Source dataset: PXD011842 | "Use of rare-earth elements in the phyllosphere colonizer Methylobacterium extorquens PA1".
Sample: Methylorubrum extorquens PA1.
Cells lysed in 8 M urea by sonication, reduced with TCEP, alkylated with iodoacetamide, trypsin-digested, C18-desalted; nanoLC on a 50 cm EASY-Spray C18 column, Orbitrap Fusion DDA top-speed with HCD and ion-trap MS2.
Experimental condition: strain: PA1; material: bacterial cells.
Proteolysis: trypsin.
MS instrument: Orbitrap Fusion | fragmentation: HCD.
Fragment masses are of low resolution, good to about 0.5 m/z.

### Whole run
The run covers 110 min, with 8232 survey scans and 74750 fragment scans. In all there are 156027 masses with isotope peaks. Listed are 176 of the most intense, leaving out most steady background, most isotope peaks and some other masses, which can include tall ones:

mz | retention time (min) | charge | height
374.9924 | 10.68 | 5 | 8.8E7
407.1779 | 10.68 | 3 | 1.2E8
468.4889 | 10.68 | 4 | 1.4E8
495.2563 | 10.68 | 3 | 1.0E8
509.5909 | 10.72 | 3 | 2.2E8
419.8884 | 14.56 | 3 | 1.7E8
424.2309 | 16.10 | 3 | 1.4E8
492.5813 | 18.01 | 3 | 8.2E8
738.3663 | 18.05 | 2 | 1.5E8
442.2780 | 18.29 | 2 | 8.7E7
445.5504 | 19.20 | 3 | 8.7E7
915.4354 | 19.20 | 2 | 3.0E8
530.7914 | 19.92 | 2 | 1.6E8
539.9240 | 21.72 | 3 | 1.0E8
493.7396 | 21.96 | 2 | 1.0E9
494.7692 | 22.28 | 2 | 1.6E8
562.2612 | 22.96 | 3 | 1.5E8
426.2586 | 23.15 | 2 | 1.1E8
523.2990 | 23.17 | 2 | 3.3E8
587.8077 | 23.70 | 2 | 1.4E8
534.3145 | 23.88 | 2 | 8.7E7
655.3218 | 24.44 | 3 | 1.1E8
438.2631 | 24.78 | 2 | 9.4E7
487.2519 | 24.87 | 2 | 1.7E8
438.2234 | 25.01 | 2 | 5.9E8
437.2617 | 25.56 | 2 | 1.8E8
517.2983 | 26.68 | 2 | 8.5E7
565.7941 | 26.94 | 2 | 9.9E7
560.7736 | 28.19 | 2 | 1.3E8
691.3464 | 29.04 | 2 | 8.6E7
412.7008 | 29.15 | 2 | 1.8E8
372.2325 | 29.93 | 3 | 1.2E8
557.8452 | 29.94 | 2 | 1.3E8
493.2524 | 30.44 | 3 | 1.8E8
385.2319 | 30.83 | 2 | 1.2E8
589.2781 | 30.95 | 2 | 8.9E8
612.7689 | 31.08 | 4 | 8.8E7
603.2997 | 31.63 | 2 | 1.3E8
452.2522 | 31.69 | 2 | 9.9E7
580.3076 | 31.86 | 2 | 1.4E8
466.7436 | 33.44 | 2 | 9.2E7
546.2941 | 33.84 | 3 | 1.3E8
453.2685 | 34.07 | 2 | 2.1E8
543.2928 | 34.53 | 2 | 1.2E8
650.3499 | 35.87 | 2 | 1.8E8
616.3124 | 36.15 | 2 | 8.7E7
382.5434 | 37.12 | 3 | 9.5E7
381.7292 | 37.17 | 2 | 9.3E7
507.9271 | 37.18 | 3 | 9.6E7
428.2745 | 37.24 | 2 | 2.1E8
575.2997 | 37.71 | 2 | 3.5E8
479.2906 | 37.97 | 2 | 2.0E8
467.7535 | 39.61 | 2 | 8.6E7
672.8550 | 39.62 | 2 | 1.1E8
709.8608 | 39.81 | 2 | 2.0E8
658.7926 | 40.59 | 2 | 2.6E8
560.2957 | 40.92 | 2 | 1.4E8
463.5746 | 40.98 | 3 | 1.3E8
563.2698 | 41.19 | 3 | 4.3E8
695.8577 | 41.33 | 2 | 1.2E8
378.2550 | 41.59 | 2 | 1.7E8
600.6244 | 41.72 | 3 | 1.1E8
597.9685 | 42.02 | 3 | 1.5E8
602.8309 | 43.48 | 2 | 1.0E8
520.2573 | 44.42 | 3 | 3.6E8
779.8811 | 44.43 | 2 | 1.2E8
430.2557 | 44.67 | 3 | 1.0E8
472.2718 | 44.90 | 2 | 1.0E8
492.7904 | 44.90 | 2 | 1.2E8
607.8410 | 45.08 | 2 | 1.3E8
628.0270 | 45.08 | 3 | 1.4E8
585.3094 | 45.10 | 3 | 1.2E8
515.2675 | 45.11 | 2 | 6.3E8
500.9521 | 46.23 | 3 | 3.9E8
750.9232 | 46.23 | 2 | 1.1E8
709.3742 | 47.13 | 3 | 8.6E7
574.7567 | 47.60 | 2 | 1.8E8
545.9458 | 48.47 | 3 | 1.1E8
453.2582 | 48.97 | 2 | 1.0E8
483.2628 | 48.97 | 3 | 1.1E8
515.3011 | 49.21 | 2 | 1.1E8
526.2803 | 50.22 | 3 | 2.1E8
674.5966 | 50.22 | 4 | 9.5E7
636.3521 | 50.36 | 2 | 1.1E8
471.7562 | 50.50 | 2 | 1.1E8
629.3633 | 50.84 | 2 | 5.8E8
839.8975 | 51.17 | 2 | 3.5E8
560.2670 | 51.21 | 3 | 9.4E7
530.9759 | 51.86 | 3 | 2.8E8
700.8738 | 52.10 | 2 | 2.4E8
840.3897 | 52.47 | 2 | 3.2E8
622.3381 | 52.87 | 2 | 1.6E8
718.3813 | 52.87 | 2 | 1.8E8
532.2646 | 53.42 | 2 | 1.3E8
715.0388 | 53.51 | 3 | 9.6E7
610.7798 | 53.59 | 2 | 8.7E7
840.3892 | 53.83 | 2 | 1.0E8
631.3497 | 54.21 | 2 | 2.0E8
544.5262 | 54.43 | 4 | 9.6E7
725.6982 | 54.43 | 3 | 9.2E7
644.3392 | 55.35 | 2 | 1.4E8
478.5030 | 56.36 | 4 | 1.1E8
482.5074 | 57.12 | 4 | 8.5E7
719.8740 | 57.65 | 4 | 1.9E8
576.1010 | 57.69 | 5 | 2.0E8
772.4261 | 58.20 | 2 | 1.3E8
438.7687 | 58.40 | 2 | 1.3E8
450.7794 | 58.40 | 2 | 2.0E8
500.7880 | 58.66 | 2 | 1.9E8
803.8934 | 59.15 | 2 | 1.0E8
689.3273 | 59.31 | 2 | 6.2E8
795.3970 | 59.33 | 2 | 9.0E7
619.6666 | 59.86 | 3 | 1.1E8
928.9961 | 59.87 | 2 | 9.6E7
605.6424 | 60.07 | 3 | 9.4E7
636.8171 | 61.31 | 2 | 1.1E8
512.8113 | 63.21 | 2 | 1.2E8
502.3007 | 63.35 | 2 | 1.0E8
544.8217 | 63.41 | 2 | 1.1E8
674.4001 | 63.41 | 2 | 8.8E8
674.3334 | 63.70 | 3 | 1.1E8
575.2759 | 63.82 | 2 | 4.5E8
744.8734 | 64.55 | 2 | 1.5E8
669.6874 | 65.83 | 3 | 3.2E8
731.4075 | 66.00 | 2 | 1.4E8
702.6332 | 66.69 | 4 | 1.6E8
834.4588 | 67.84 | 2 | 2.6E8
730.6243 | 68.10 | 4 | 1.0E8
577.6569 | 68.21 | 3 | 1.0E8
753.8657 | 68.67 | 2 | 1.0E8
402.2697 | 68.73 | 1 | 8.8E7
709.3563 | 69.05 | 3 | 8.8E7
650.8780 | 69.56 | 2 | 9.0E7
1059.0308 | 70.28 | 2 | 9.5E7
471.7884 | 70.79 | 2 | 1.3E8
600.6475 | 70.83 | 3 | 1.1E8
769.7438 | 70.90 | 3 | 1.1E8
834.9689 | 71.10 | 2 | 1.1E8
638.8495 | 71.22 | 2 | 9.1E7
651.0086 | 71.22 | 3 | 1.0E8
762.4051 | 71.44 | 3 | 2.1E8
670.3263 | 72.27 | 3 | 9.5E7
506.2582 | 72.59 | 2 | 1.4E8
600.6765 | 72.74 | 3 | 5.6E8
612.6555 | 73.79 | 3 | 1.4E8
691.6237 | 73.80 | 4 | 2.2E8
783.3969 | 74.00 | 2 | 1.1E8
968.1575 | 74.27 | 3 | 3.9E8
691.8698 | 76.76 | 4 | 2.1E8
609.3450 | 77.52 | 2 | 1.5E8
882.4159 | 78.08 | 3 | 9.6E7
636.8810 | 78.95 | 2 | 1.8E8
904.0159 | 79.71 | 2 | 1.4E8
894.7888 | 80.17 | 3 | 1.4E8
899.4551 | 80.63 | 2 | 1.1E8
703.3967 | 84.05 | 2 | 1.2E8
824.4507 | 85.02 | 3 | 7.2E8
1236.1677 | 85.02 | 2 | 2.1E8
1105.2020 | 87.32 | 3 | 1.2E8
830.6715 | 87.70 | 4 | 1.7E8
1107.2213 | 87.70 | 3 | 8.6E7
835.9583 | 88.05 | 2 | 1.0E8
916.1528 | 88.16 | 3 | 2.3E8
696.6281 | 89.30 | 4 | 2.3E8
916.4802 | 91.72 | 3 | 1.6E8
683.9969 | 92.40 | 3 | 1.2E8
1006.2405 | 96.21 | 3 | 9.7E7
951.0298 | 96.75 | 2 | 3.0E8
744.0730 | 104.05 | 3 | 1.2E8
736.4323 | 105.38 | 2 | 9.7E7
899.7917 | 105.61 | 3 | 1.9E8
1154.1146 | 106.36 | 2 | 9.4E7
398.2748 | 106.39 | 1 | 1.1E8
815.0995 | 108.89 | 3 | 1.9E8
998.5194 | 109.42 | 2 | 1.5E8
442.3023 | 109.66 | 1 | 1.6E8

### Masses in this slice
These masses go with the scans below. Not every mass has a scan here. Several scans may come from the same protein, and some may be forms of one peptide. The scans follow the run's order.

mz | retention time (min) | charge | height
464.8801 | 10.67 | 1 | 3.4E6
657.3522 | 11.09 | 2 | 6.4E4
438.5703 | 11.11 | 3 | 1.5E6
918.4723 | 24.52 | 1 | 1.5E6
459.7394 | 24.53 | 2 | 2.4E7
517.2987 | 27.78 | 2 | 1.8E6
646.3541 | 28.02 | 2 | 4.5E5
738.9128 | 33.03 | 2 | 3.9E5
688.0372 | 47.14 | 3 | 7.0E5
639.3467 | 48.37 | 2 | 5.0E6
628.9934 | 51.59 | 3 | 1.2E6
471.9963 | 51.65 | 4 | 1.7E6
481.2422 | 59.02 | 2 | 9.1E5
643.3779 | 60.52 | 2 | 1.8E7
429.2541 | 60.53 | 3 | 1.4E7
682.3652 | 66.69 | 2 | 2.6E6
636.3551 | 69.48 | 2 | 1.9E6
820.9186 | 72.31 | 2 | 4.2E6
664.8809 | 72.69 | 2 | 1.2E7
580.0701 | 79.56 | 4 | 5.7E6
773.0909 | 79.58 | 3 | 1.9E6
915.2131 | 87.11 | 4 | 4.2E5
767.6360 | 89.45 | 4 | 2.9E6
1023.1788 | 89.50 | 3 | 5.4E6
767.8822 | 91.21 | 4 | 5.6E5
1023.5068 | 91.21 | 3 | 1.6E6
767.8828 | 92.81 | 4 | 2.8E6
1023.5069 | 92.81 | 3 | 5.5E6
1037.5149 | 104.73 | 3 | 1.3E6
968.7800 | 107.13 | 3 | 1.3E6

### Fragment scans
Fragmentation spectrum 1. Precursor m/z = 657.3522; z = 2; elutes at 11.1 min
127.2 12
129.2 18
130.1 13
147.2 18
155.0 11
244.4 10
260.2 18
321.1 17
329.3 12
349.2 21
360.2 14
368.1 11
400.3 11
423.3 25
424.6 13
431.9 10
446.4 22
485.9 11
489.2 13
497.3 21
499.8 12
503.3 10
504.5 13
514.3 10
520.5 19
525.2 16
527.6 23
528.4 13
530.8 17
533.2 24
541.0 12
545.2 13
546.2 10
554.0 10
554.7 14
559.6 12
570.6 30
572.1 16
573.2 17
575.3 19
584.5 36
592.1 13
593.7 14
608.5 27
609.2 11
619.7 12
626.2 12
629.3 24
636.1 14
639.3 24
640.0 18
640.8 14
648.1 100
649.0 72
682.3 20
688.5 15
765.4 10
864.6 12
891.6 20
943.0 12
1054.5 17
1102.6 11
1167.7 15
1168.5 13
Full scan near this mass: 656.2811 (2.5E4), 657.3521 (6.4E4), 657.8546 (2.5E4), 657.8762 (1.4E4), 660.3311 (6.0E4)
Labelled peaks: y1 (147.2); y2 (260.2); y3 (423.3); y5 (609.2); y6 (765.4); y7 (864.6); y9 (1102.6); b2 (155.0); b4 (349.2); b9 (891.6); b10 (1054.5); b11 (1167.7); b11^2 (584.5); y1-H2O (129.2); a4 (321.1); precursor-H2O^2 (648.1); b11 isotope (1168.5)
Possible sequences:
- GPGHTVRGEYLK (prob. 99%)
Source protein: Ketol-acid reductoisomerase (NADP(+)) (ilvC, A9VZF3, Methylorubrum extorquens)

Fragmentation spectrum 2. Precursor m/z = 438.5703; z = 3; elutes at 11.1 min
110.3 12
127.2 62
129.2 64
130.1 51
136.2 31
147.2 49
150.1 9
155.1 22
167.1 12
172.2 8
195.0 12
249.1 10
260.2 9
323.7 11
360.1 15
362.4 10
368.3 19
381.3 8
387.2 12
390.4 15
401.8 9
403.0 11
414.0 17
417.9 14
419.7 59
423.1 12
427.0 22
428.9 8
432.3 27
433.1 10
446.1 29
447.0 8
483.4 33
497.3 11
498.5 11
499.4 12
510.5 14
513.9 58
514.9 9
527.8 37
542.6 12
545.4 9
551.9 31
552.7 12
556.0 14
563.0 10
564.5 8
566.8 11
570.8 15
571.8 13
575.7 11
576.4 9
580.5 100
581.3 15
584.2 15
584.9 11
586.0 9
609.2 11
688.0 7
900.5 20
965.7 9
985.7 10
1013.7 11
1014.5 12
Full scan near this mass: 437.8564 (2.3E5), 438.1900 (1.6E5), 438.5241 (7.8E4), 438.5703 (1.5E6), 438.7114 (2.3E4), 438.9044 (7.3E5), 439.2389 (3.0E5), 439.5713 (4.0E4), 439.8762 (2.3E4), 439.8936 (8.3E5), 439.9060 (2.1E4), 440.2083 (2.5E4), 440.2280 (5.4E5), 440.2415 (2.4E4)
The same neutral mass as scan 1, in a different charge state and at about the same time. Recurring here: scan 1's b2, b11^2, y1 and y2.
Labelled peaks: y1 (147.2); y2 (260.2); y8 (965.7); y8^2 (483.4); y9^2 (551.9); y10^2 (580.5); y11^3 (419.7); b2 (155.1); b10^2 (527.8); b11^2 (584.2); y1-H2O (129.2); a2 (127.2); imm. Y (136.2)
Possible sequences:
- GPGHTVRGEYLK (prob. 99%)
Source protein: Ketol-acid reductoisomerase (NADP(+)) (ilvC, A9VZF3, Methylorubrum extorquens)

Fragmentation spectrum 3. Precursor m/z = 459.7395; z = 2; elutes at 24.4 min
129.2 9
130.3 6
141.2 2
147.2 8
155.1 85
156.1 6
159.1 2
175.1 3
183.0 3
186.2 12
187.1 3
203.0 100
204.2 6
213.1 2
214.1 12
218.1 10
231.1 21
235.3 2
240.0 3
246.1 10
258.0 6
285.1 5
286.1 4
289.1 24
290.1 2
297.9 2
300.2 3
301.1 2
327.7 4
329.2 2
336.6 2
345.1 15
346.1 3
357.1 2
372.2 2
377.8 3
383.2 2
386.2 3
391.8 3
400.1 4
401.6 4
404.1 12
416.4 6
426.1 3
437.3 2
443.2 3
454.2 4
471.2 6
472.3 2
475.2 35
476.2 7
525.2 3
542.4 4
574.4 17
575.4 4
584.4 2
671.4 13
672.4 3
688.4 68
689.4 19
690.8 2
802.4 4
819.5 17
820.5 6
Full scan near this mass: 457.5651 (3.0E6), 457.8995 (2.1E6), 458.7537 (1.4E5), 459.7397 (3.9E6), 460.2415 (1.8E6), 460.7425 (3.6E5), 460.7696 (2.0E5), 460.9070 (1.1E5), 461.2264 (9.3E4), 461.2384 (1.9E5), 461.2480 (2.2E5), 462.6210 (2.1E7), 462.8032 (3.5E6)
Labelled peaks: y1 (147.2); y2 (218.1); y3 (289.1); y4 (404.1); y5 (475.2); y6 (574.4); y7 (688.4); y8 (819.5); b2 (231.1); b3 (345.1); y1-H2O (129.2); y4-H2O (386.2); y7-NH3 (671.4); y8-NH3 (802.4); b2-H2O (213.1); b2-NH3 (214.1); b4-H2O (426.1); a2 (203.0); y5 isotope (476.2); y6 isotope (575.4); y7-NH3 isotope (672.4); y7 isotope (689.4); y8 isotope (820.5)
Possible sequences:
- VMNVADAAK (prob. 99%)
Source protein: Ketol-acid reductoisomerase (NADP(+)) (ilvC, A9VZF3, Methylorubrum extorquens)

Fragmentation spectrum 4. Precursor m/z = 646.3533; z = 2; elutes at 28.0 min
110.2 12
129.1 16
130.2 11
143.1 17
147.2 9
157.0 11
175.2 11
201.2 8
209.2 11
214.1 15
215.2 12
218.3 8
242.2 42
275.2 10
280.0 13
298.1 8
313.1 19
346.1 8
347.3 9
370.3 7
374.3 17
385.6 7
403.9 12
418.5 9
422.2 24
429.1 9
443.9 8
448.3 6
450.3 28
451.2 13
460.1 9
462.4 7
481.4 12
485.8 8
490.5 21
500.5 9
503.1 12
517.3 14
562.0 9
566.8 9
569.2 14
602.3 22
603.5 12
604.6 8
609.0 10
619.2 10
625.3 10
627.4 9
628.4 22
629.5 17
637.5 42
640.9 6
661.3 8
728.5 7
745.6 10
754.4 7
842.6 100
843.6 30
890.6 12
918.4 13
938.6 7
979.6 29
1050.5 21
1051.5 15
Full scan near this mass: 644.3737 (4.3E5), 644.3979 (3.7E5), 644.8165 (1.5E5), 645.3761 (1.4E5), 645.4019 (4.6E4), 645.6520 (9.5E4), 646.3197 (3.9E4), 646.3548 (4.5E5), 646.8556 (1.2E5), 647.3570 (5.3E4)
Labelled peaks: y1 (147.2); y3 (275.2); y4 (374.3); y8 (842.6); y9 (979.6); y9^2 (490.5); y10 (1050.5); b2 (242.2); b3 (313.1); b4 (450.3); b8 (918.4); y1-H2O (129.1); y7-NH3 (728.5); a1 (143.1); a2 (214.1); a4 or y8^2 (422.2); precursor-H2O^2 (637.5); y8 isotope (843.6); y10 isotope (1051.5)
Possible sequences:
- (cam)-LAAHPIEEVGAK (prob. 70%)
Source protein: Ketol-acid reductoisomerase (NADP(+)) (ilvC, A9VZF3, Methylorubrum extorquens), if the peptide is right

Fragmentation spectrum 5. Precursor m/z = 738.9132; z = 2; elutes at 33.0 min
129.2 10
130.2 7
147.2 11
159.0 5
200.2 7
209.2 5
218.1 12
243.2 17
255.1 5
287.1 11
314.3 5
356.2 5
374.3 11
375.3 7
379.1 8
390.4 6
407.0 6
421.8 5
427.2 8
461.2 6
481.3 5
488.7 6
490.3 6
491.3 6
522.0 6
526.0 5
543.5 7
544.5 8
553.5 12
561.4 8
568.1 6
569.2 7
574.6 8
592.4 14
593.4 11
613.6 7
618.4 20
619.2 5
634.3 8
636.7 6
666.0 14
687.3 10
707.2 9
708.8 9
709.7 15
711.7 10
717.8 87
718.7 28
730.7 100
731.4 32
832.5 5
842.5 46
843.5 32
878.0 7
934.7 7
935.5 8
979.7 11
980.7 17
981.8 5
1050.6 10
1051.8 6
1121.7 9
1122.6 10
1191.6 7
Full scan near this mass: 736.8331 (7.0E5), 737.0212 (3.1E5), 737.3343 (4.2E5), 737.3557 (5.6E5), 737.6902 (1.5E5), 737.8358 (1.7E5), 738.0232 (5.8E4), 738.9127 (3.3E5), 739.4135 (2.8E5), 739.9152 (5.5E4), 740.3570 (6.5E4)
Labelled peaks: y1 (147.2); y2 (218.1); y4 (374.3); y8 (842.5); y8^2 (421.8); y9 (979.7); y9^2 (490.3); y10 (1050.6); y10^2 (526.0); y11 (1121.7); y11^2 (561.4); b2 (243.2); b4 (427.2); b13^2 (666.0); y1-H2O (129.2); y2-H2O (200.2); b5-NH3 (481.3); b6-NH3 (618.4); y8 isotope (843.5); y10 isotope (1051.8)
Possible sequences:
- (carb)-AKLAAHPIEEVGAK (prob. 50%)
- AK(carb)LAAHPIEEVGAK (prob. 40%)
The doubt is over which residue is modified.
Source protein: Ketol-acid reductoisomerase (NADP(+)) (ilvC, A9VZF3, Methylorubrum extorquens)

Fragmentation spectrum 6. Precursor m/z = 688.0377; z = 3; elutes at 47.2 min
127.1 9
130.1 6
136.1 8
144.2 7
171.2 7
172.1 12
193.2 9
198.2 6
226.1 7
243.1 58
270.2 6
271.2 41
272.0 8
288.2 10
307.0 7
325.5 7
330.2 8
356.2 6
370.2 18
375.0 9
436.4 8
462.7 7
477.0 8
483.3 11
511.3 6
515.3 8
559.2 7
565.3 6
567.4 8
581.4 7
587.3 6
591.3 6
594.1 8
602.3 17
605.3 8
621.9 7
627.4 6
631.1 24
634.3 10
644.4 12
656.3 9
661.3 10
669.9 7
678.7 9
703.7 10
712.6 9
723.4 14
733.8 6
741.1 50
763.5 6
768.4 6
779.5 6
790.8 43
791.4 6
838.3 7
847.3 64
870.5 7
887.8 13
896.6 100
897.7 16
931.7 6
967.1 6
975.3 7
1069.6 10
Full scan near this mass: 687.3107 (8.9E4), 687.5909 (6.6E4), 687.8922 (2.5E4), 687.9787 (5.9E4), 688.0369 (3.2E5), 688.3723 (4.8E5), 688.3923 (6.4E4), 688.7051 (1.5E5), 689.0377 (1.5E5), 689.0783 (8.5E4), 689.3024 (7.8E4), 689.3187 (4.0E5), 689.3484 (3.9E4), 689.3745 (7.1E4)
Labelled peaks: y2 (288.2); y4 (515.3); y6 (723.4); y9^3 (330.2); y11^2 (602.3); y13^2 (712.6); y14^2 (741.1); y15^2 (790.8); y16^2 (847.3); y17^2 (896.6); b1 (172.1); b2 (271.2); b3 (370.2); b4 (483.3); y2-H2O (270.2); b13-H2O^2 (661.3); a2 (243.1); y12^2 or y18^3 (631.1); b17^2 or y17-H2O^2 (887.8); imm. Y (136.1)
Possible sequences:
- (cam)-NVVIVGYGSQGHAHALNLR (prob. 85%)
Source protein: Ketol-acid reductoisomerase (NADP(+)) (ilvC, A9VZF3, Methylorubrum extorquens)

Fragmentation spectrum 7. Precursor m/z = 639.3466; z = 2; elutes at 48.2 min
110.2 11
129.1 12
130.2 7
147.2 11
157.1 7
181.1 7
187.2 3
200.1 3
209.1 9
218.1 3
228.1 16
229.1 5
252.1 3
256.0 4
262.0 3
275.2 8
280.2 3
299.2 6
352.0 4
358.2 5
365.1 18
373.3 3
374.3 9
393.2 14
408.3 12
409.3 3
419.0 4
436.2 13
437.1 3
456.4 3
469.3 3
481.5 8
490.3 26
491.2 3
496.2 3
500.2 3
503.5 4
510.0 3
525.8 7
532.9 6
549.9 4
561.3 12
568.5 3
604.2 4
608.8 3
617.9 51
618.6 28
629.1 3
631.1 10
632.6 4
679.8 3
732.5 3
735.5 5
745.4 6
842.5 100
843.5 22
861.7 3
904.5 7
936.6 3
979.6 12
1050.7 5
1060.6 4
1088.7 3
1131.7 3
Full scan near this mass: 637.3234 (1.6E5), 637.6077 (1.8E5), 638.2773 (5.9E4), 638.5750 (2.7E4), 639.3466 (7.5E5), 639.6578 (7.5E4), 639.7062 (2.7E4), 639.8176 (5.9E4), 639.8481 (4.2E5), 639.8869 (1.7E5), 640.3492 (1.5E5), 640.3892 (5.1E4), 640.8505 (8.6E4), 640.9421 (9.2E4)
Labelled peaks: y1 (147.2); y2 (218.1); y3 (275.2); y4 (374.3); y7 (745.4); y7^2 (373.3); y8 (842.5); y9 (979.6); y9^2 (490.3); y10 (1050.7); y10^2 (525.8); y11^2 (561.3); b1 (157.1); b2 (228.1); b3 (299.2); b4 (436.2); b8 (904.5); b10 (1060.6); b11 (1131.7); y9-H2O^2 (481.5); a4 (408.3); a1 or y1-H2O (129.1); imm. H (110.2); b4 isotope (437.1); y8 isotope (843.5)
Possible sequences:
- (carb)-LAAHPIEEVGAK (prob. 85%)
Source protein: Ketol-acid reductoisomerase (NADP(+)) (ilvC, A9VZF3, Methylorubrum extorquens)

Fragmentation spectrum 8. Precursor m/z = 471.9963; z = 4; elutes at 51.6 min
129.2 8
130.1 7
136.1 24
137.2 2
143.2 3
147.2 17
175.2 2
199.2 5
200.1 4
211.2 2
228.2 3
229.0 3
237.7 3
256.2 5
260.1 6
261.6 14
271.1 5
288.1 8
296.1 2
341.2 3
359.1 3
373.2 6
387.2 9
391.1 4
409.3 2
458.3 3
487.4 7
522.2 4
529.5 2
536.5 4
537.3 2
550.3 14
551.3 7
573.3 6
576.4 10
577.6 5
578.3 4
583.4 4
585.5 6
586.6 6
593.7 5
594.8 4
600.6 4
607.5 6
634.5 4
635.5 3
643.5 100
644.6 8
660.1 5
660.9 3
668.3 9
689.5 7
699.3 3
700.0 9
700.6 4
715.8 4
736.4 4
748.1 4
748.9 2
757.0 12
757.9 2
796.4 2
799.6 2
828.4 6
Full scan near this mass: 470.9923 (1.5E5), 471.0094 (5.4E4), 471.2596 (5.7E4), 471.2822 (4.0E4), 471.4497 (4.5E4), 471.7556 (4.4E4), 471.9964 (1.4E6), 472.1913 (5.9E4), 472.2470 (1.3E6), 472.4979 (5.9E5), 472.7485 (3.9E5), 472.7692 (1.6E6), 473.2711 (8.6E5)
Labelled peaks: y1 (147.2); y3 (373.2); y4 (487.4); y11^2 (668.3); b2 (288.1); b3 (387.2); b6 (828.4); b10^2 (643.5); b11^2 (700.0); b12^2 (757.0); y1-H2O (129.2); b4 or b8^2 (550.3); imm. Y (136.1)
Possible sequences:
- MRVYYDRDADLNLIK (prob. 99%)
Source protein: Ketol-acid reductoisomerase (NADP(+)) (ilvC, A9VZF3, Methylorubrum extorquens)

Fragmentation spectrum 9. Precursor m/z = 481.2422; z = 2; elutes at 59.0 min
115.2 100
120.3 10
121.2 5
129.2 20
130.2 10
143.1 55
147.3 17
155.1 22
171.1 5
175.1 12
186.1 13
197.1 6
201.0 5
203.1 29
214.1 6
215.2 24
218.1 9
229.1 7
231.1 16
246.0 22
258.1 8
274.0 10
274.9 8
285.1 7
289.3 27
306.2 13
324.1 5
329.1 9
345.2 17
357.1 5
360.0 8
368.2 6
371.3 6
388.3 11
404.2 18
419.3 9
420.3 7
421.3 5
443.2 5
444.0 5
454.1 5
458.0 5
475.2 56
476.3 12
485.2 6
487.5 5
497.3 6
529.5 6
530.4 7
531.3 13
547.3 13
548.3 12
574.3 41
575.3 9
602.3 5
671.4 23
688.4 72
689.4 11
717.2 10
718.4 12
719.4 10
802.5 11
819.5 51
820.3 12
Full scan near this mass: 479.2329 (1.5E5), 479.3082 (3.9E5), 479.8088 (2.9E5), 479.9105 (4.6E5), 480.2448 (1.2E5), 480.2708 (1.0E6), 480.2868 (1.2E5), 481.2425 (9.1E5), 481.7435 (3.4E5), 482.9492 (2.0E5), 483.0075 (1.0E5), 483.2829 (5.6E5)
Against scan 3, the neutral mass is about 43.01 Da heavier. The peaks in common include scan 3's y1, y2, y3, y4, y5, y6, y7 and y8. Shifted by that mass: that scan's b2 to 274.0, b3 to 388.3.
Labelled peaks: y1 (147.3); y2 (218.1); y3 (289.3); y4 (404.2); y5 (475.2); y6 (574.3); y7 (688.4); y8 (819.5); b1 (143.1); b2 (274.0); b3 (388.3); y7-NH3 (671.4); b3-NH3 (371.3); a1 (115.2); a5 (530.4); y5 isotope (476.3); y6 isotope (575.3); y7 isotope (689.4); y8 isotope (820.3)
Possible sequences:
- (carb)-VMNVADAAK (prob. 85%)
Source protein: Ketol-acid reductoisomerase (NADP(+)) (ilvC, A9VZF3, Methylorubrum extorquens)

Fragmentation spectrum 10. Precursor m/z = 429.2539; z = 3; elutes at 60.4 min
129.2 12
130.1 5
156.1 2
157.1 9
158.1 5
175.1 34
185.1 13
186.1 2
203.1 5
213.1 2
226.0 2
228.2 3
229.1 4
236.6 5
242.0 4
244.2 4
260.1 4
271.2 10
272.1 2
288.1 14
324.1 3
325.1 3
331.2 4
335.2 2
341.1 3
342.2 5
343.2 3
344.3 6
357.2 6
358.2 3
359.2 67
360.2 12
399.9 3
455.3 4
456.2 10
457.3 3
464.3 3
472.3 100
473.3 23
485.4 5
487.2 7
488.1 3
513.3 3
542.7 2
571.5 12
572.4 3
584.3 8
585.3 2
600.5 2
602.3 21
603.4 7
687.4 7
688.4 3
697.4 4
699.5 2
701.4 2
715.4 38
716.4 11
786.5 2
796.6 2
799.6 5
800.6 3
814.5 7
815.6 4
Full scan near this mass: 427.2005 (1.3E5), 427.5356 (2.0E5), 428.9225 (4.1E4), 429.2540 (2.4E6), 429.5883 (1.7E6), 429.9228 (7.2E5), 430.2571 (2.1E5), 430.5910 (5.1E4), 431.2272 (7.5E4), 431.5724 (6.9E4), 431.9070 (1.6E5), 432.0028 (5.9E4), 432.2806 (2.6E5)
Labelled peaks: y1 (175.1); y2 (288.1); y4 (472.3); y5 (571.5); y7 (799.6); b2 (203.1); b3 (260.1); b5 (487.2); b6 (602.3); b7 (715.4); b8 (814.5); y1-H2O (157.1); y2-NH3 (271.2); b2-H2O (185.1); b6-H2O (584.3); b7-H2O (697.4); b4 or y3 (359.2); y4 isotope (473.3); b5 isotope (488.1); y5 isotope (572.4); b6 isotope (603.4); b7 isotope (716.4); y7 isotope (800.6); b8 isotope (815.6)
Possible sequences:
- DSGVKDIVIALR (prob. 99%)
Source protein: Ketol-acid reductoisomerase (NADP(+)) (ilvC, A9VZF3, Methylorubrum extorquens)

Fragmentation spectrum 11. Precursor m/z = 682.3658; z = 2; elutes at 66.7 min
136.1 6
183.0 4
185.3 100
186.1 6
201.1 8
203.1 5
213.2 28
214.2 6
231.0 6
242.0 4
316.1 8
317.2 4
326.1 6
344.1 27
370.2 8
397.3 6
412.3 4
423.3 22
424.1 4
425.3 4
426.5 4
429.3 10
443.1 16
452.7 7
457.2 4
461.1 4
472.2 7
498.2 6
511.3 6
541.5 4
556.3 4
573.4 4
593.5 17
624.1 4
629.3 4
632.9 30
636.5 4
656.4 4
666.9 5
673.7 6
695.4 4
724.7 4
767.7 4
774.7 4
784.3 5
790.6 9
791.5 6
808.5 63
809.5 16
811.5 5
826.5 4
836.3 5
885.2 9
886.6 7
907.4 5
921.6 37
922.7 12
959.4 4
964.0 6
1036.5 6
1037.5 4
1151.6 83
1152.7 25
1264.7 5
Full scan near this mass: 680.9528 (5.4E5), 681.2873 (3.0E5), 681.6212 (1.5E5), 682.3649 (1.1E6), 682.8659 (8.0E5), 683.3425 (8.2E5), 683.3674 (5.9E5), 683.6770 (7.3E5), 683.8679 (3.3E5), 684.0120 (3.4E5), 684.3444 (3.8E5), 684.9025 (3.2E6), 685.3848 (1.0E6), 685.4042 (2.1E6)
Labelled peaks: y3 (423.3); y5 (593.5); y7 (808.5); y8 (921.6); y9 (1036.5); y10 (1151.6); y11 (1264.7); y11^2 (632.9); b2 (213.2); b4 (443.1); b5 (556.3); b8-NH3 (811.5); a2 (185.3); a6 (656.4); y3 isotope (424.1); y7 isotope (809.5); y8 isotope (922.7); y9 isotope (1037.5); y10 isotope (1152.7)
Possible sequences:
- VLN(deam)DIQSGIFTR (prob. 98%)
Source protein: Ketol-acid reductoisomerase (NADP(+)) (ilvC, A9VZF3, Methylorubrum extorquens)

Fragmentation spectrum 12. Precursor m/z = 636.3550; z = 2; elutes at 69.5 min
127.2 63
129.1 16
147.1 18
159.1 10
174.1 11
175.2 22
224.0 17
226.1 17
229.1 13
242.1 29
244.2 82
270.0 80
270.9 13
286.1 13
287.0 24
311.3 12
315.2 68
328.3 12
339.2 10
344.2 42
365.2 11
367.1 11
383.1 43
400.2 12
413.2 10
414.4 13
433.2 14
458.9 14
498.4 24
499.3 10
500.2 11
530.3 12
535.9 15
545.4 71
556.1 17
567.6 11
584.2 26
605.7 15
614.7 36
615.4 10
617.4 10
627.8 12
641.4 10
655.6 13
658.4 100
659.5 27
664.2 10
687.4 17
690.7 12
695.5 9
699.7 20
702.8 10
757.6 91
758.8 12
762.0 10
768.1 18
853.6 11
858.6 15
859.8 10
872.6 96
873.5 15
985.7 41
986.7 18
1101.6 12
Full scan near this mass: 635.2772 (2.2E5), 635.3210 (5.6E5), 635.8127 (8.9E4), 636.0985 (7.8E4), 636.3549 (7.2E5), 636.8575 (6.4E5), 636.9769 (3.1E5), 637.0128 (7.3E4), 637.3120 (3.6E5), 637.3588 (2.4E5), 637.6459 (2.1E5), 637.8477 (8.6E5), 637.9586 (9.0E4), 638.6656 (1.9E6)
Labelled peaks: y1 (147.1); y2 (244.2); y3 (315.2); y4 (414.4); y5 (545.4); y6 (658.4); y7 (757.6); y8 (872.6); y9 (985.7); b3 (400.2); b7 (858.6); y1-H2O (129.1); y2-H2O (226.1); y6-NH3 (641.4); b4-NH3 (498.4); b4-NH3 isotope (499.3); y6 isotope (659.5); b7 isotope (859.8); y8 isotope (873.5); y9 isotope (986.7)
Possible sequences:
- K(carb)DLDVLMVAPK (prob. 85%)
- (carb)-KDLDVLMVAPK (prob. 5%)
The doubt is over which residue is modified.
Source protein: Ketol-acid reductoisomerase (NADP(+)) (ilvC, A9VZF3, Methylorubrum extorquens)

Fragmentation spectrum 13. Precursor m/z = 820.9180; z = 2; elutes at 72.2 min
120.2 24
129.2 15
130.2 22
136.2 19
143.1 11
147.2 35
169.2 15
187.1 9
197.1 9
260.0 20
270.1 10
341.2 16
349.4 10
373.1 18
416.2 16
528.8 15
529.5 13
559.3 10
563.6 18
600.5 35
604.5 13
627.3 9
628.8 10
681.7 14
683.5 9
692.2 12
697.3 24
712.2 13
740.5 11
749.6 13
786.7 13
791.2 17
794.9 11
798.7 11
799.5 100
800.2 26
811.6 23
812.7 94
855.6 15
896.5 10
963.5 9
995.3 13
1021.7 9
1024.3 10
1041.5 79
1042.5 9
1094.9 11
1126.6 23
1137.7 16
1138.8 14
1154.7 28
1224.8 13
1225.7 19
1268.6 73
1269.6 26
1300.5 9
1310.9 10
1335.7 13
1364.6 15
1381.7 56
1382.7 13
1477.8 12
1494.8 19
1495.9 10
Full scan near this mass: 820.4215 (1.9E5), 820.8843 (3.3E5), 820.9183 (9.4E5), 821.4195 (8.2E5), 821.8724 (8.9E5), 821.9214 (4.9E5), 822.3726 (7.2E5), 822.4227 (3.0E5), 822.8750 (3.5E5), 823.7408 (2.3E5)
Against scan 8, this peptide measures about 244.13 Da lighter. Shared peaks include scan 8's y1 and y3. Moved by the same mass: that scan's b3 to 143.1 (b1 here).
Labelled peaks: y1 (147.2); y2 (260.0); y3 (373.1); y5 (600.5); y7 (786.7); y9^2 (529.5); y11 (1335.7); b1 (143.1); b5 (740.5); b6 (855.6); b8 (1041.5); b10 (1268.6); b11 (1381.7); b12 (1494.8); y1-H2O (129.2); y1-NH3 (130.2); b8-NH3 (1024.3); b11-NH3 (1364.6); b12-NH3 (1477.8); b9 or y10-H2O (1154.7); imm. Y (136.2); b8 isotope (1042.5); b10 isotope (1269.6); b11 isotope (1382.7); b12 isotope (1495.9)
Possible sequences:
- (carb)-VYYDRDADLNLIK (prob. 85%)
Source protein: Ketol-acid reductoisomerase (NADP(+)) (ilvC, A9VZF3, Methylorubrum extorquens)

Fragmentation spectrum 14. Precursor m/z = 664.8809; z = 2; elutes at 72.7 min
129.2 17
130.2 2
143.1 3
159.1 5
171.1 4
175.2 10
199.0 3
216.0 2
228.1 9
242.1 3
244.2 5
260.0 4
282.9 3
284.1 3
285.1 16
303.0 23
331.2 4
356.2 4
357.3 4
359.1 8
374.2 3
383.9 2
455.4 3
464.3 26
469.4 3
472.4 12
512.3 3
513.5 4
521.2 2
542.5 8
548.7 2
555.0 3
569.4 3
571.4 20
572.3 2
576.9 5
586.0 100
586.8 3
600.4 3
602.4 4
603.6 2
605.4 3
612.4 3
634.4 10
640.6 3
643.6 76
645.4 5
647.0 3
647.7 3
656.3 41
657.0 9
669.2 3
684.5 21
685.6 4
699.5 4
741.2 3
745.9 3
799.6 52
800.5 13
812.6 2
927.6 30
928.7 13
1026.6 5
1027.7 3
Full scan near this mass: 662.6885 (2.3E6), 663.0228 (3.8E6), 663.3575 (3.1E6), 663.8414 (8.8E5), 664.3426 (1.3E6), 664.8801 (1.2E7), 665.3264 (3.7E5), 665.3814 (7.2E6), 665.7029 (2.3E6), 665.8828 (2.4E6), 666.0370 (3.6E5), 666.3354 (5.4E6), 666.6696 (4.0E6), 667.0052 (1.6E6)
Compared with scan 10, this peptide measures about 43.01 Da heavier. Shared peaks include scan 10's y1, y4, y5 and y7. Moved by the same mass: scan 10's b3 to 303.0, b6 to 645.4.
Labelled peaks: y1 (175.2); y4 (472.4); y5 (571.4); y6 (684.5); y7 (799.6); y8 (927.6); y8^2 (464.3); y9 (1026.6); y10^2 (542.5); y11^2 (586.0); b1 (159.1); b3 (303.0); b6 (645.4); b2-H2O (228.1); b3-H2O (285.1); b5-H2O (512.3); a4 (374.2); precursor-H2O^2 (656.3); y5 isotope (572.3); y6 isotope (685.6); y7 isotope (800.5); y8 isotope (928.7); y9 isotope (1027.7)
Possible sequences:
- (carb)-DSGVKDIVIALR (prob. 85%)
Source protein: Ketol-acid reductoisomerase (NADP(+)) (ilvC, A9VZF3, Methylorubrum extorquens)

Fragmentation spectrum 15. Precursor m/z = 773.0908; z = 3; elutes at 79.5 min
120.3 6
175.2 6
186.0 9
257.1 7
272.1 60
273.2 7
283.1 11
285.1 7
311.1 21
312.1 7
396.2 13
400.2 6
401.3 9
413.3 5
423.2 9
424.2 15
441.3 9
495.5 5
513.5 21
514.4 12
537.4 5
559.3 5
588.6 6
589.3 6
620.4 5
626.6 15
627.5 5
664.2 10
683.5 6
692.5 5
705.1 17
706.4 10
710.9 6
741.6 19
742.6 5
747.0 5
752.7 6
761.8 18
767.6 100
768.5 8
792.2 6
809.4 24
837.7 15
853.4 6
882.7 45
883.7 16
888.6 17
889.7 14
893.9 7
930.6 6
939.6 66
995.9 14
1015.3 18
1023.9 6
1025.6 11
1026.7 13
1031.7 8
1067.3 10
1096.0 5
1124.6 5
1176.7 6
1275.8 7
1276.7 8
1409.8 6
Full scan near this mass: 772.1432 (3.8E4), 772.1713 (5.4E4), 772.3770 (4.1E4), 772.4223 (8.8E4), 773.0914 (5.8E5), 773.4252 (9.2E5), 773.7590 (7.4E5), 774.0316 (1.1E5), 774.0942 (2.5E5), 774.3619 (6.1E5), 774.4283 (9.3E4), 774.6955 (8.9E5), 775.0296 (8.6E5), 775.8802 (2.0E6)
Labelled peaks: y1 (175.2); y2 (272.1); y3 (401.3); y4 (514.4); y6 (741.6); y7 (888.6); y8 (1025.6); y8^2 (513.5); y9 (1124.6); y12^2 (705.1); y14^2 (809.4); y15^2 (882.7); y16^3 (626.6); y17^2 (995.9); y17^3 (664.2); b3 (257.1); b5 (441.3); b19^2 (1023.9); b5-H2O (423.2); b6-NH3 (537.4); b7-H2O (683.5); b12-NH3 (1176.7); b13-NH3 (1275.8); b14-H2O^2 (706.4); precursor-H2O^3 (767.6); imm. F (120.3); y6 isotope (742.6)
Possible sequences:
- QGAALLFAHGLNVHFNLIEPR (prob. 99%)
Source protein: Ketol-acid reductoisomerase (NADP(+)) (ilvC, A9VZF3, Methylorubrum extorquens)

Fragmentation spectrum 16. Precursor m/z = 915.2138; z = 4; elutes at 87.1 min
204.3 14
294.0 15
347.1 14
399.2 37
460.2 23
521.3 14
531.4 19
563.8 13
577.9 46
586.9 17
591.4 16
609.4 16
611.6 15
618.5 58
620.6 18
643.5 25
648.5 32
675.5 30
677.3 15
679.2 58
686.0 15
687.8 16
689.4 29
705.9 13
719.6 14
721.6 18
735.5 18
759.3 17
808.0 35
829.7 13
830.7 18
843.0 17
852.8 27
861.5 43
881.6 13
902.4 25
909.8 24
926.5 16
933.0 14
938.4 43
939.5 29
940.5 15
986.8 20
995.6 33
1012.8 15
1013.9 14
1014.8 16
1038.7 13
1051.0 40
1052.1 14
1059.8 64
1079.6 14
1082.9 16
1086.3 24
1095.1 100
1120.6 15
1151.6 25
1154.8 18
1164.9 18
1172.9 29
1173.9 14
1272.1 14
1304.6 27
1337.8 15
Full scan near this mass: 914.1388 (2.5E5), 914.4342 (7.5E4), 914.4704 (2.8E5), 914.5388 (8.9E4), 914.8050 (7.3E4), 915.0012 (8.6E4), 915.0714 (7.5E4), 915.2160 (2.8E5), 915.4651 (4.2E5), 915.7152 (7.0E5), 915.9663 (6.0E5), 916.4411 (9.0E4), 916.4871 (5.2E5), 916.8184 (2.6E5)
Labelled peaks: y5 (460.2); y6 (531.4); y7 (618.5); y8 (689.4); y14 (1337.8); y17^2 (830.7); y20^2 (938.4); y21^2 (995.6); y23^2 (1095.1); y24^2 (1151.6); y26^3 (829.7); b5 (591.4); b6 (648.5); b9 (861.5); b12 (1172.9); b12^2 (586.9); b13^2 (643.5); b14^2 (679.2); y21-H2O^2 (986.8); y23-H2O^2 (1086.3); b12-H2O (1154.8); b11 or y22^2 (1059.8); b12 isotope (1173.9)
Possible sequences:
- GEYLKGGGVPTLIAIAQDASGNAHDLGLSYASANGGGR (prob. 99%)
Source protein: Ketol-acid reductoisomerase (NADP(+)) (ilvC, A9VZF3, Methylorubrum extorquens)

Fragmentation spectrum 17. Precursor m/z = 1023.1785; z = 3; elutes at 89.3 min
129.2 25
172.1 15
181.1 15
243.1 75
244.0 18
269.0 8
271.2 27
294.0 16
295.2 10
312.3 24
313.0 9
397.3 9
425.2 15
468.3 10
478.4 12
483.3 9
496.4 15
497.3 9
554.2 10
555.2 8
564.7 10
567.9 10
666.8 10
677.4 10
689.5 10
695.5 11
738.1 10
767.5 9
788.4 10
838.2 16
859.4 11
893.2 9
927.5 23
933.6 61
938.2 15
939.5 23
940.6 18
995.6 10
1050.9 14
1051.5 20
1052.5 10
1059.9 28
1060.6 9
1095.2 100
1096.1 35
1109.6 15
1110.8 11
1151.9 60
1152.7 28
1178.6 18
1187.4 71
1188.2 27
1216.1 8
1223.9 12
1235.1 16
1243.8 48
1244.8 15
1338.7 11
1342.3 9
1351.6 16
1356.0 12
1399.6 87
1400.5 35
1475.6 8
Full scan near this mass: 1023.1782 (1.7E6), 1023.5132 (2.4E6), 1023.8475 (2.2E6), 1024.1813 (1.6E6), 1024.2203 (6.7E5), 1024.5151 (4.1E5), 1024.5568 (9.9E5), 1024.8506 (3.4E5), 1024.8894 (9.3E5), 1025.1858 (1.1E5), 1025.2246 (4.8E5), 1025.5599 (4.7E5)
Compared with scan 16, this peptide measures about 590.31 Da lighter. Recurring here: that scan's y8, y20^2, y21^2, y23^2 and y24^2. Moved by the same mass: scan 16's b9 to 271.2 (b4 here).
Labelled peaks: y8 (689.5); y10 (939.5); y12 (1109.6); y15^2 (738.1); y18^2 (859.4); y20^2 (938.2); y21^2 (995.6); y22^2 (1059.9); y23^2 (1095.2); y24^2 (1151.9); y25^2 (1187.4); y26^2 (1243.8); y29^2 (1399.6); y29^3 (933.6); b3 (172.1); b4 (271.2); b8 (695.5); b15 (1351.6); b8-H2O (677.4); b12-H2O (1060.6); y17^3 or a7 (554.2); y12 isotope (1110.8)
Possible sequences:
- GGGVPTLIAIAQDASGNAHDLGLSYASANGGGR (prob. 90%)
Source protein: Ketol-acid reductoisomerase (NADP(+)) (ilvC, A9VZF3, Methylorubrum extorquens)

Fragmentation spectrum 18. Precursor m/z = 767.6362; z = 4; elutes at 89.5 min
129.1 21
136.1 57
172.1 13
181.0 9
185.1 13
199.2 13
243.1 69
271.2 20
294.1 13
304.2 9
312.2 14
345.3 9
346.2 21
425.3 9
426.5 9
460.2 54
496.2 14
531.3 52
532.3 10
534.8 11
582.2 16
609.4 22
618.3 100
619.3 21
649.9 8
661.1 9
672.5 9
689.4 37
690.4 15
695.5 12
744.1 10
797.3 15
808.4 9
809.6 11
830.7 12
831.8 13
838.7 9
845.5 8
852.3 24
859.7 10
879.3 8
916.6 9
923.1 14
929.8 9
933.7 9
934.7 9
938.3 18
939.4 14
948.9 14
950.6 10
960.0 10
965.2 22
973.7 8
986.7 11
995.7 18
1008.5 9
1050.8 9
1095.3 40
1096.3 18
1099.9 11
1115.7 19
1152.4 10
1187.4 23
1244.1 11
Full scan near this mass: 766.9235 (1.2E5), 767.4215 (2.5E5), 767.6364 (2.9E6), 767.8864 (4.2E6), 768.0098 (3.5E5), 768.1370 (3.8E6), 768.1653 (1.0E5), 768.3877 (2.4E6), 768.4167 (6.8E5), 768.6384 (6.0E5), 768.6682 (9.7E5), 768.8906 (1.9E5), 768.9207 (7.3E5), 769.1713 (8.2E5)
Same neutral mass as scan 17, in a different charge state and at about the same time. Shared peaks include that scan's b3, b4, b8, y8, y21^2, y23^2 and y25^2.
Labelled peaks: y4 (346.2); y5 (460.2); y6 (531.3); y7 (618.3); y8 (689.4); y8^2 (345.3); y9 (852.3); y17^2 (830.7); y21^2 (995.7); y23^2 (1095.3); y25^2 (1187.4); b3 (172.1); b4 (271.2); b7 (582.2); b8 (695.5); b11 (950.6); b18^2 (797.3); b22^2 (1008.5); imm. Y (136.1); y6 isotope (532.3); y7 isotope (619.3); y8 isotope (690.4)
Possible sequences:
- GGGVPTLIAIAQDASGNAHDLGLSYASANGGGR (prob. 99%)
Source protein: Ketol-acid reductoisomerase (NADP(+)) (ilvC, A9VZF3, Methylorubrum extorquens)

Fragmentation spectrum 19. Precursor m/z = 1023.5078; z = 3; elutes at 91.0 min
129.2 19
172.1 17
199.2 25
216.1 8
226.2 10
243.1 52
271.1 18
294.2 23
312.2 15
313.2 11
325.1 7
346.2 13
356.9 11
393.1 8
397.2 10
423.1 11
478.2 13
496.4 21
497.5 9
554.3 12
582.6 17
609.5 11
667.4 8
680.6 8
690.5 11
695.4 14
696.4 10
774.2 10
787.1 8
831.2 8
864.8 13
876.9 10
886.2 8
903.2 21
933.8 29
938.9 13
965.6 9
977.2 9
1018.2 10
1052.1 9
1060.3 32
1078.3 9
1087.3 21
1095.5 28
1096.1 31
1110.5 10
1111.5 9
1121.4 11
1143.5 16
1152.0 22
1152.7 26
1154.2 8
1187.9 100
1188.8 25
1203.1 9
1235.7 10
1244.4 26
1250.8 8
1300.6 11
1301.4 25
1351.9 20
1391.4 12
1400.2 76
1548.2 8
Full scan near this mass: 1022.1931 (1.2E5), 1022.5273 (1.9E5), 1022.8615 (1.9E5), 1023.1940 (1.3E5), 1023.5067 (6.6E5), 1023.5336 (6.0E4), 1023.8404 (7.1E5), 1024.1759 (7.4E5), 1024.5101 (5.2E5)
Relative to scan 18, the neutral mass is about 0.99 Da heavier. Shared peaks include scan 18's b3, b4, b8, y4, y17^2 and y23^2.
Labelled peaks: y4 (346.2); y8 (690.5); y12 (1110.5); y16^2 (774.2); y17^2 (831.2); y19^2 (903.2); y22^2 (1060.3); y23^2 (1095.5); y24^2 (1152.0); y25^2 (1187.9); y26^2 (1244.4); y27^2 (1300.6); y29^3 (933.8); b3 (172.1); b4 (271.1); b8 (695.4); a4 (243.1); a8 (667.4); a7 or y17^3 (554.3); y12 isotope (1111.5)
Possible sequences:
- GGGVPTLIAIAQDASGNAHDLGLSYASAN(deam)GGGR (prob. 85%)
Source protein: Ketol-acid reductoisomerase (NADP(+)) (ilvC, A9VZF3, Methylorubrum extorquens)

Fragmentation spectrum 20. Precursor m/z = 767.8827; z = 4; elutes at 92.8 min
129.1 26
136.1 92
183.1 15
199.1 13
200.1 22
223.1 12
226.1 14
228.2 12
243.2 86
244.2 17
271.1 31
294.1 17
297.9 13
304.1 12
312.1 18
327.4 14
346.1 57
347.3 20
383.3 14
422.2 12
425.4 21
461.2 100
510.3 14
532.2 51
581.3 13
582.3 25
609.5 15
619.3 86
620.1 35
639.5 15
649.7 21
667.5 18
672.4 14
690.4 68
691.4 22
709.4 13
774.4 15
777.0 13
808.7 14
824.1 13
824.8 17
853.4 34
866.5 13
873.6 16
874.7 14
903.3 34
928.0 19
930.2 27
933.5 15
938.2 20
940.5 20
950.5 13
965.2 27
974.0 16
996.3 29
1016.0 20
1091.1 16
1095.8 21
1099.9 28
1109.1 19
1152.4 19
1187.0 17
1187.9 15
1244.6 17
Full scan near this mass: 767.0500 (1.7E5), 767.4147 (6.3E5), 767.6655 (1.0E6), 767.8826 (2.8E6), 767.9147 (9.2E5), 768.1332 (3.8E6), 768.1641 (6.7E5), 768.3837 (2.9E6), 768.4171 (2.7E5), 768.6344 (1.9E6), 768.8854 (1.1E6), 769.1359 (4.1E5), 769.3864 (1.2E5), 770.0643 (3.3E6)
The same neutral mass as scan 19, at another charge, but 2 min later. Recurring here: scan 19's b4, y4, y8, y19^2, y23^2 and y24^2.
Labelled peaks: y4 (346.1); y5 (461.2); y6 (532.2); y7 (619.3); y8 (690.4); y9 (853.4); y10 (940.5); y19^2 (903.3); y21^2 (996.3); y23^2 (1095.8); y24^2 (1152.4); b4 (271.1); b7 (582.3); b11 (950.5); a4 (243.2); y29^3 or b11-NH3 (933.5); imm. Y (136.1); y7 isotope (620.1); y8 isotope (691.4)
Possible sequences:
- GGGVPTLIAIAQDASGNAHDLGLSYASAN(deam)GGGR (prob. 95%)
Source protein: Ketol-acid reductoisomerase (NADP(+)) (ilvC, A9VZF3, Methylorubrum extorquens)

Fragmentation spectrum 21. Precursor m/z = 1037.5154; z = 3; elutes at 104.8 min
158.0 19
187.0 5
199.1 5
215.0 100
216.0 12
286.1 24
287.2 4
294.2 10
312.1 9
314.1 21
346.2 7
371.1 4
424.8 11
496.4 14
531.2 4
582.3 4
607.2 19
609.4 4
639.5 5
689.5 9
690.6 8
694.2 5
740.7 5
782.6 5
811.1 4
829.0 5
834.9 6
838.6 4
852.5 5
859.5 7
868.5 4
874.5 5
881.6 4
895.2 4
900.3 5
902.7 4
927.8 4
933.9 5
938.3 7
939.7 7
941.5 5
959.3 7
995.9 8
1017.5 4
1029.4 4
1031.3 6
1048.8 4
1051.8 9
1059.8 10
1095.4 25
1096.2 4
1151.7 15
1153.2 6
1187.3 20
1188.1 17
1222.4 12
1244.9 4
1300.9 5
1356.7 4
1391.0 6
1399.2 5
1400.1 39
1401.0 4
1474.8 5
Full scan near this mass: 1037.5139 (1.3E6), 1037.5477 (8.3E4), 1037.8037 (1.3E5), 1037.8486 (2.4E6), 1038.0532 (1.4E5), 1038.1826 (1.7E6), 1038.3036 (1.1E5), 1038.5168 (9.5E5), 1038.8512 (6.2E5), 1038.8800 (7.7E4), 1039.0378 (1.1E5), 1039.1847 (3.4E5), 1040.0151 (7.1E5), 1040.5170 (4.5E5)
Compared with scan 18, the neutral mass is about 43.01 Da heavier. Recurring here: scan 18's y4, y6, y8, y9, y23^2 and y25^2. Shifted by that mass: that scan's b3 to 215.0, b4 to 314.1.
Labelled peaks: y4 (346.2); y6 (531.2); y8 (689.5); y9 (852.5); y13 (1222.4); y15 (1474.8); y19^2 (902.7); y20^2 (938.3); y22^2 (1059.8); y23^2 (1095.4); y24^2 (1151.7); y25^2 (1187.3); y29^2 (1399.2); b2 (158.0); b3 (215.0); b4 (314.1); b7-H2O (607.2); a3 (187.0); a4 (286.1)
Possible sequences:
- (carb)-GGGVPTLIAIAQDASGNAHDLGLSYASANGGGR (prob. 90%)
Source protein: Ketol-acid reductoisomerase (NADP(+)) (ilvC, A9VZF3, Methylorubrum extorquens)

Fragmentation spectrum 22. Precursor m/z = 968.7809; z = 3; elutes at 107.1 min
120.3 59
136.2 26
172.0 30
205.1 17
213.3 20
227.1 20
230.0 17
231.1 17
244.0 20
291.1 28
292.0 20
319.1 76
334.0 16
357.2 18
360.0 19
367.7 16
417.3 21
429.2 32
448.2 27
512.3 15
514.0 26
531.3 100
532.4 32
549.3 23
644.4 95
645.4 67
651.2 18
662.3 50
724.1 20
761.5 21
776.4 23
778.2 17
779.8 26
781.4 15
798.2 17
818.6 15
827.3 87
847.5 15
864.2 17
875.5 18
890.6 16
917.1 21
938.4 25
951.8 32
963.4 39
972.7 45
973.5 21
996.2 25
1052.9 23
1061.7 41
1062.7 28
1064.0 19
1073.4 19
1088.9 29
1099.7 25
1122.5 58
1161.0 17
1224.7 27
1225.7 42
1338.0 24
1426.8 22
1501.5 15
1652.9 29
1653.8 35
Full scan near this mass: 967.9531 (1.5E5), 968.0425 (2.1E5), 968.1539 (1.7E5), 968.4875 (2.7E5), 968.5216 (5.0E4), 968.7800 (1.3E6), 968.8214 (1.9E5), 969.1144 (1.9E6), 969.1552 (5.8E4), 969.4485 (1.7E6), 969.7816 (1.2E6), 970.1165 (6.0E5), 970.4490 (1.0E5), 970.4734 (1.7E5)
Labelled peaks: y4 (512.3); y8 (1061.7); y9 (1224.7); y11 (1426.8); y12^2 (778.2); y13 (1652.9); y13^2 (827.3); y16^2 (972.7); b2 (172.0); b3 (319.1); b4 (448.2); b5 (549.3); b6 (662.3); b7 (761.5); b8 (890.6); b18^2 (996.2); y3-H2O (357.2); b6-H2O (644.4); a3 (291.1); y8^2 or b5-H2O (531.3); imm. F (120.3); imm. Y (136.2); y8 isotope (1062.7); y13 isotope (1653.8)
Possible sequences:
- (carb)-AGFETLVEAGYAPEMAYFEC(cam)LHEVK (prob. 90%)
Source protein: Ketol-acid reductoisomerase (NADP(+)) (ilvC, A9VZF3, Methylorubrum extorquens)

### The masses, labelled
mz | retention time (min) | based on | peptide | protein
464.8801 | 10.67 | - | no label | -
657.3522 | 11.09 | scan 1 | GPGHTVRGEYLK | ilvC
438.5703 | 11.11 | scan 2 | GPGHTVRGEYLK | ilvC
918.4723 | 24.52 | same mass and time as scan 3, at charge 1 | VMNVADAAK | ilvC
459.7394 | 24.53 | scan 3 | VMNVADAAK | ilvC
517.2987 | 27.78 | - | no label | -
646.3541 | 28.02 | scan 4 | (cam)-LAAHPIEEVGAK (uncertain) | ilvC, if the peptide is right
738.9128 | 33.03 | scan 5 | (carb)-AKLAAHPIEEVGAK (site uncertain) | ilvC
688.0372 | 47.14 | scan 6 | (cam)-NVVIVGYGSQGHAHALNLR | ilvC
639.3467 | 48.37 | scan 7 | (carb)-LAAHPIEEVGAK | ilvC
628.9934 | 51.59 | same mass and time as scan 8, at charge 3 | MRVYYDRDADLNLIK | ilvC
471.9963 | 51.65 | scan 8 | MRVYYDRDADLNLIK | ilvC
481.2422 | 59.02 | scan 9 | (carb)-VMNVADAAK | ilvC
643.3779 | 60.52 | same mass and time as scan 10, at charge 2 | DSGVKDIVIALR | ilvC
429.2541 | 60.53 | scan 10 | DSGVKDIVIALR | ilvC
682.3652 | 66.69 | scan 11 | VLN(deam)DIQSGIFTR | ilvC
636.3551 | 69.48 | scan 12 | K(carb)DLDVLMVAPK (site uncertain) | ilvC
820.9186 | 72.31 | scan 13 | (carb)-VYYDRDADLNLIK | ilvC
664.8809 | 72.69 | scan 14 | (carb)-DSGVKDIVIALR | ilvC
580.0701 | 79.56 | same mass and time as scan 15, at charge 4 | QGAALLFAHGLNVHFNLIEPR | ilvC
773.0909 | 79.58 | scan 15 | QGAALLFAHGLNVHFNLIEPR | ilvC
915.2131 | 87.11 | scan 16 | GEYLKGGGVPTLIAIAQDASGNAHDLGLSYASANGGGR | ilvC
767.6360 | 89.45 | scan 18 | GGGVPTLIAIAQDASGNAHDLGLSYASANGGGR | ilvC
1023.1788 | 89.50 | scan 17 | GGGVPTLIAIAQDASGNAHDLGLSYASANGGGR | ilvC
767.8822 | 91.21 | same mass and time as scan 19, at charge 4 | GGGVPTLIAIAQDASGNAHDLGLSYASAN(deam)GGGR | ilvC
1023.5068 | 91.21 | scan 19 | GGGVPTLIAIAQDASGNAHDLGLSYASAN(deam)GGGR | ilvC
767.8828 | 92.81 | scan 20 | GGGVPTLIAIAQDASGNAHDLGLSYASAN(deam)GGGR | ilvC
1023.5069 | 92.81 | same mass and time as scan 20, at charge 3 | GGGVPTLIAIAQDASGNAHDLGLSYASAN(deam)GGGR | ilvC
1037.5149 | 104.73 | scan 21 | (carb)-GGGVPTLIAIAQDASGNAHDLGLSYASANGGGR | ilvC
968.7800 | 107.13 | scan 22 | (carb)-AGFETLVEAGYAPEMAYFEC(cam)LHEVK | ilvC

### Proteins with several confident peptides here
- Scans 1, 2, 3, 5, 6, 7, 8, 9, 10, 11, 12, 13, 14, 15, 16, 17, 18, 19, 20, 21 and 22: 14 peptides of Ketol-acid reductoisomerase (NADP(+)) (ilvC, A9VZF3, Methylorubrum extorquens). These scans cover residues 1-15, 18-48, 64-72, 100-176, 209-233, 278-289 and 307-320 of its 339 residues. Scan 4 may belong here too.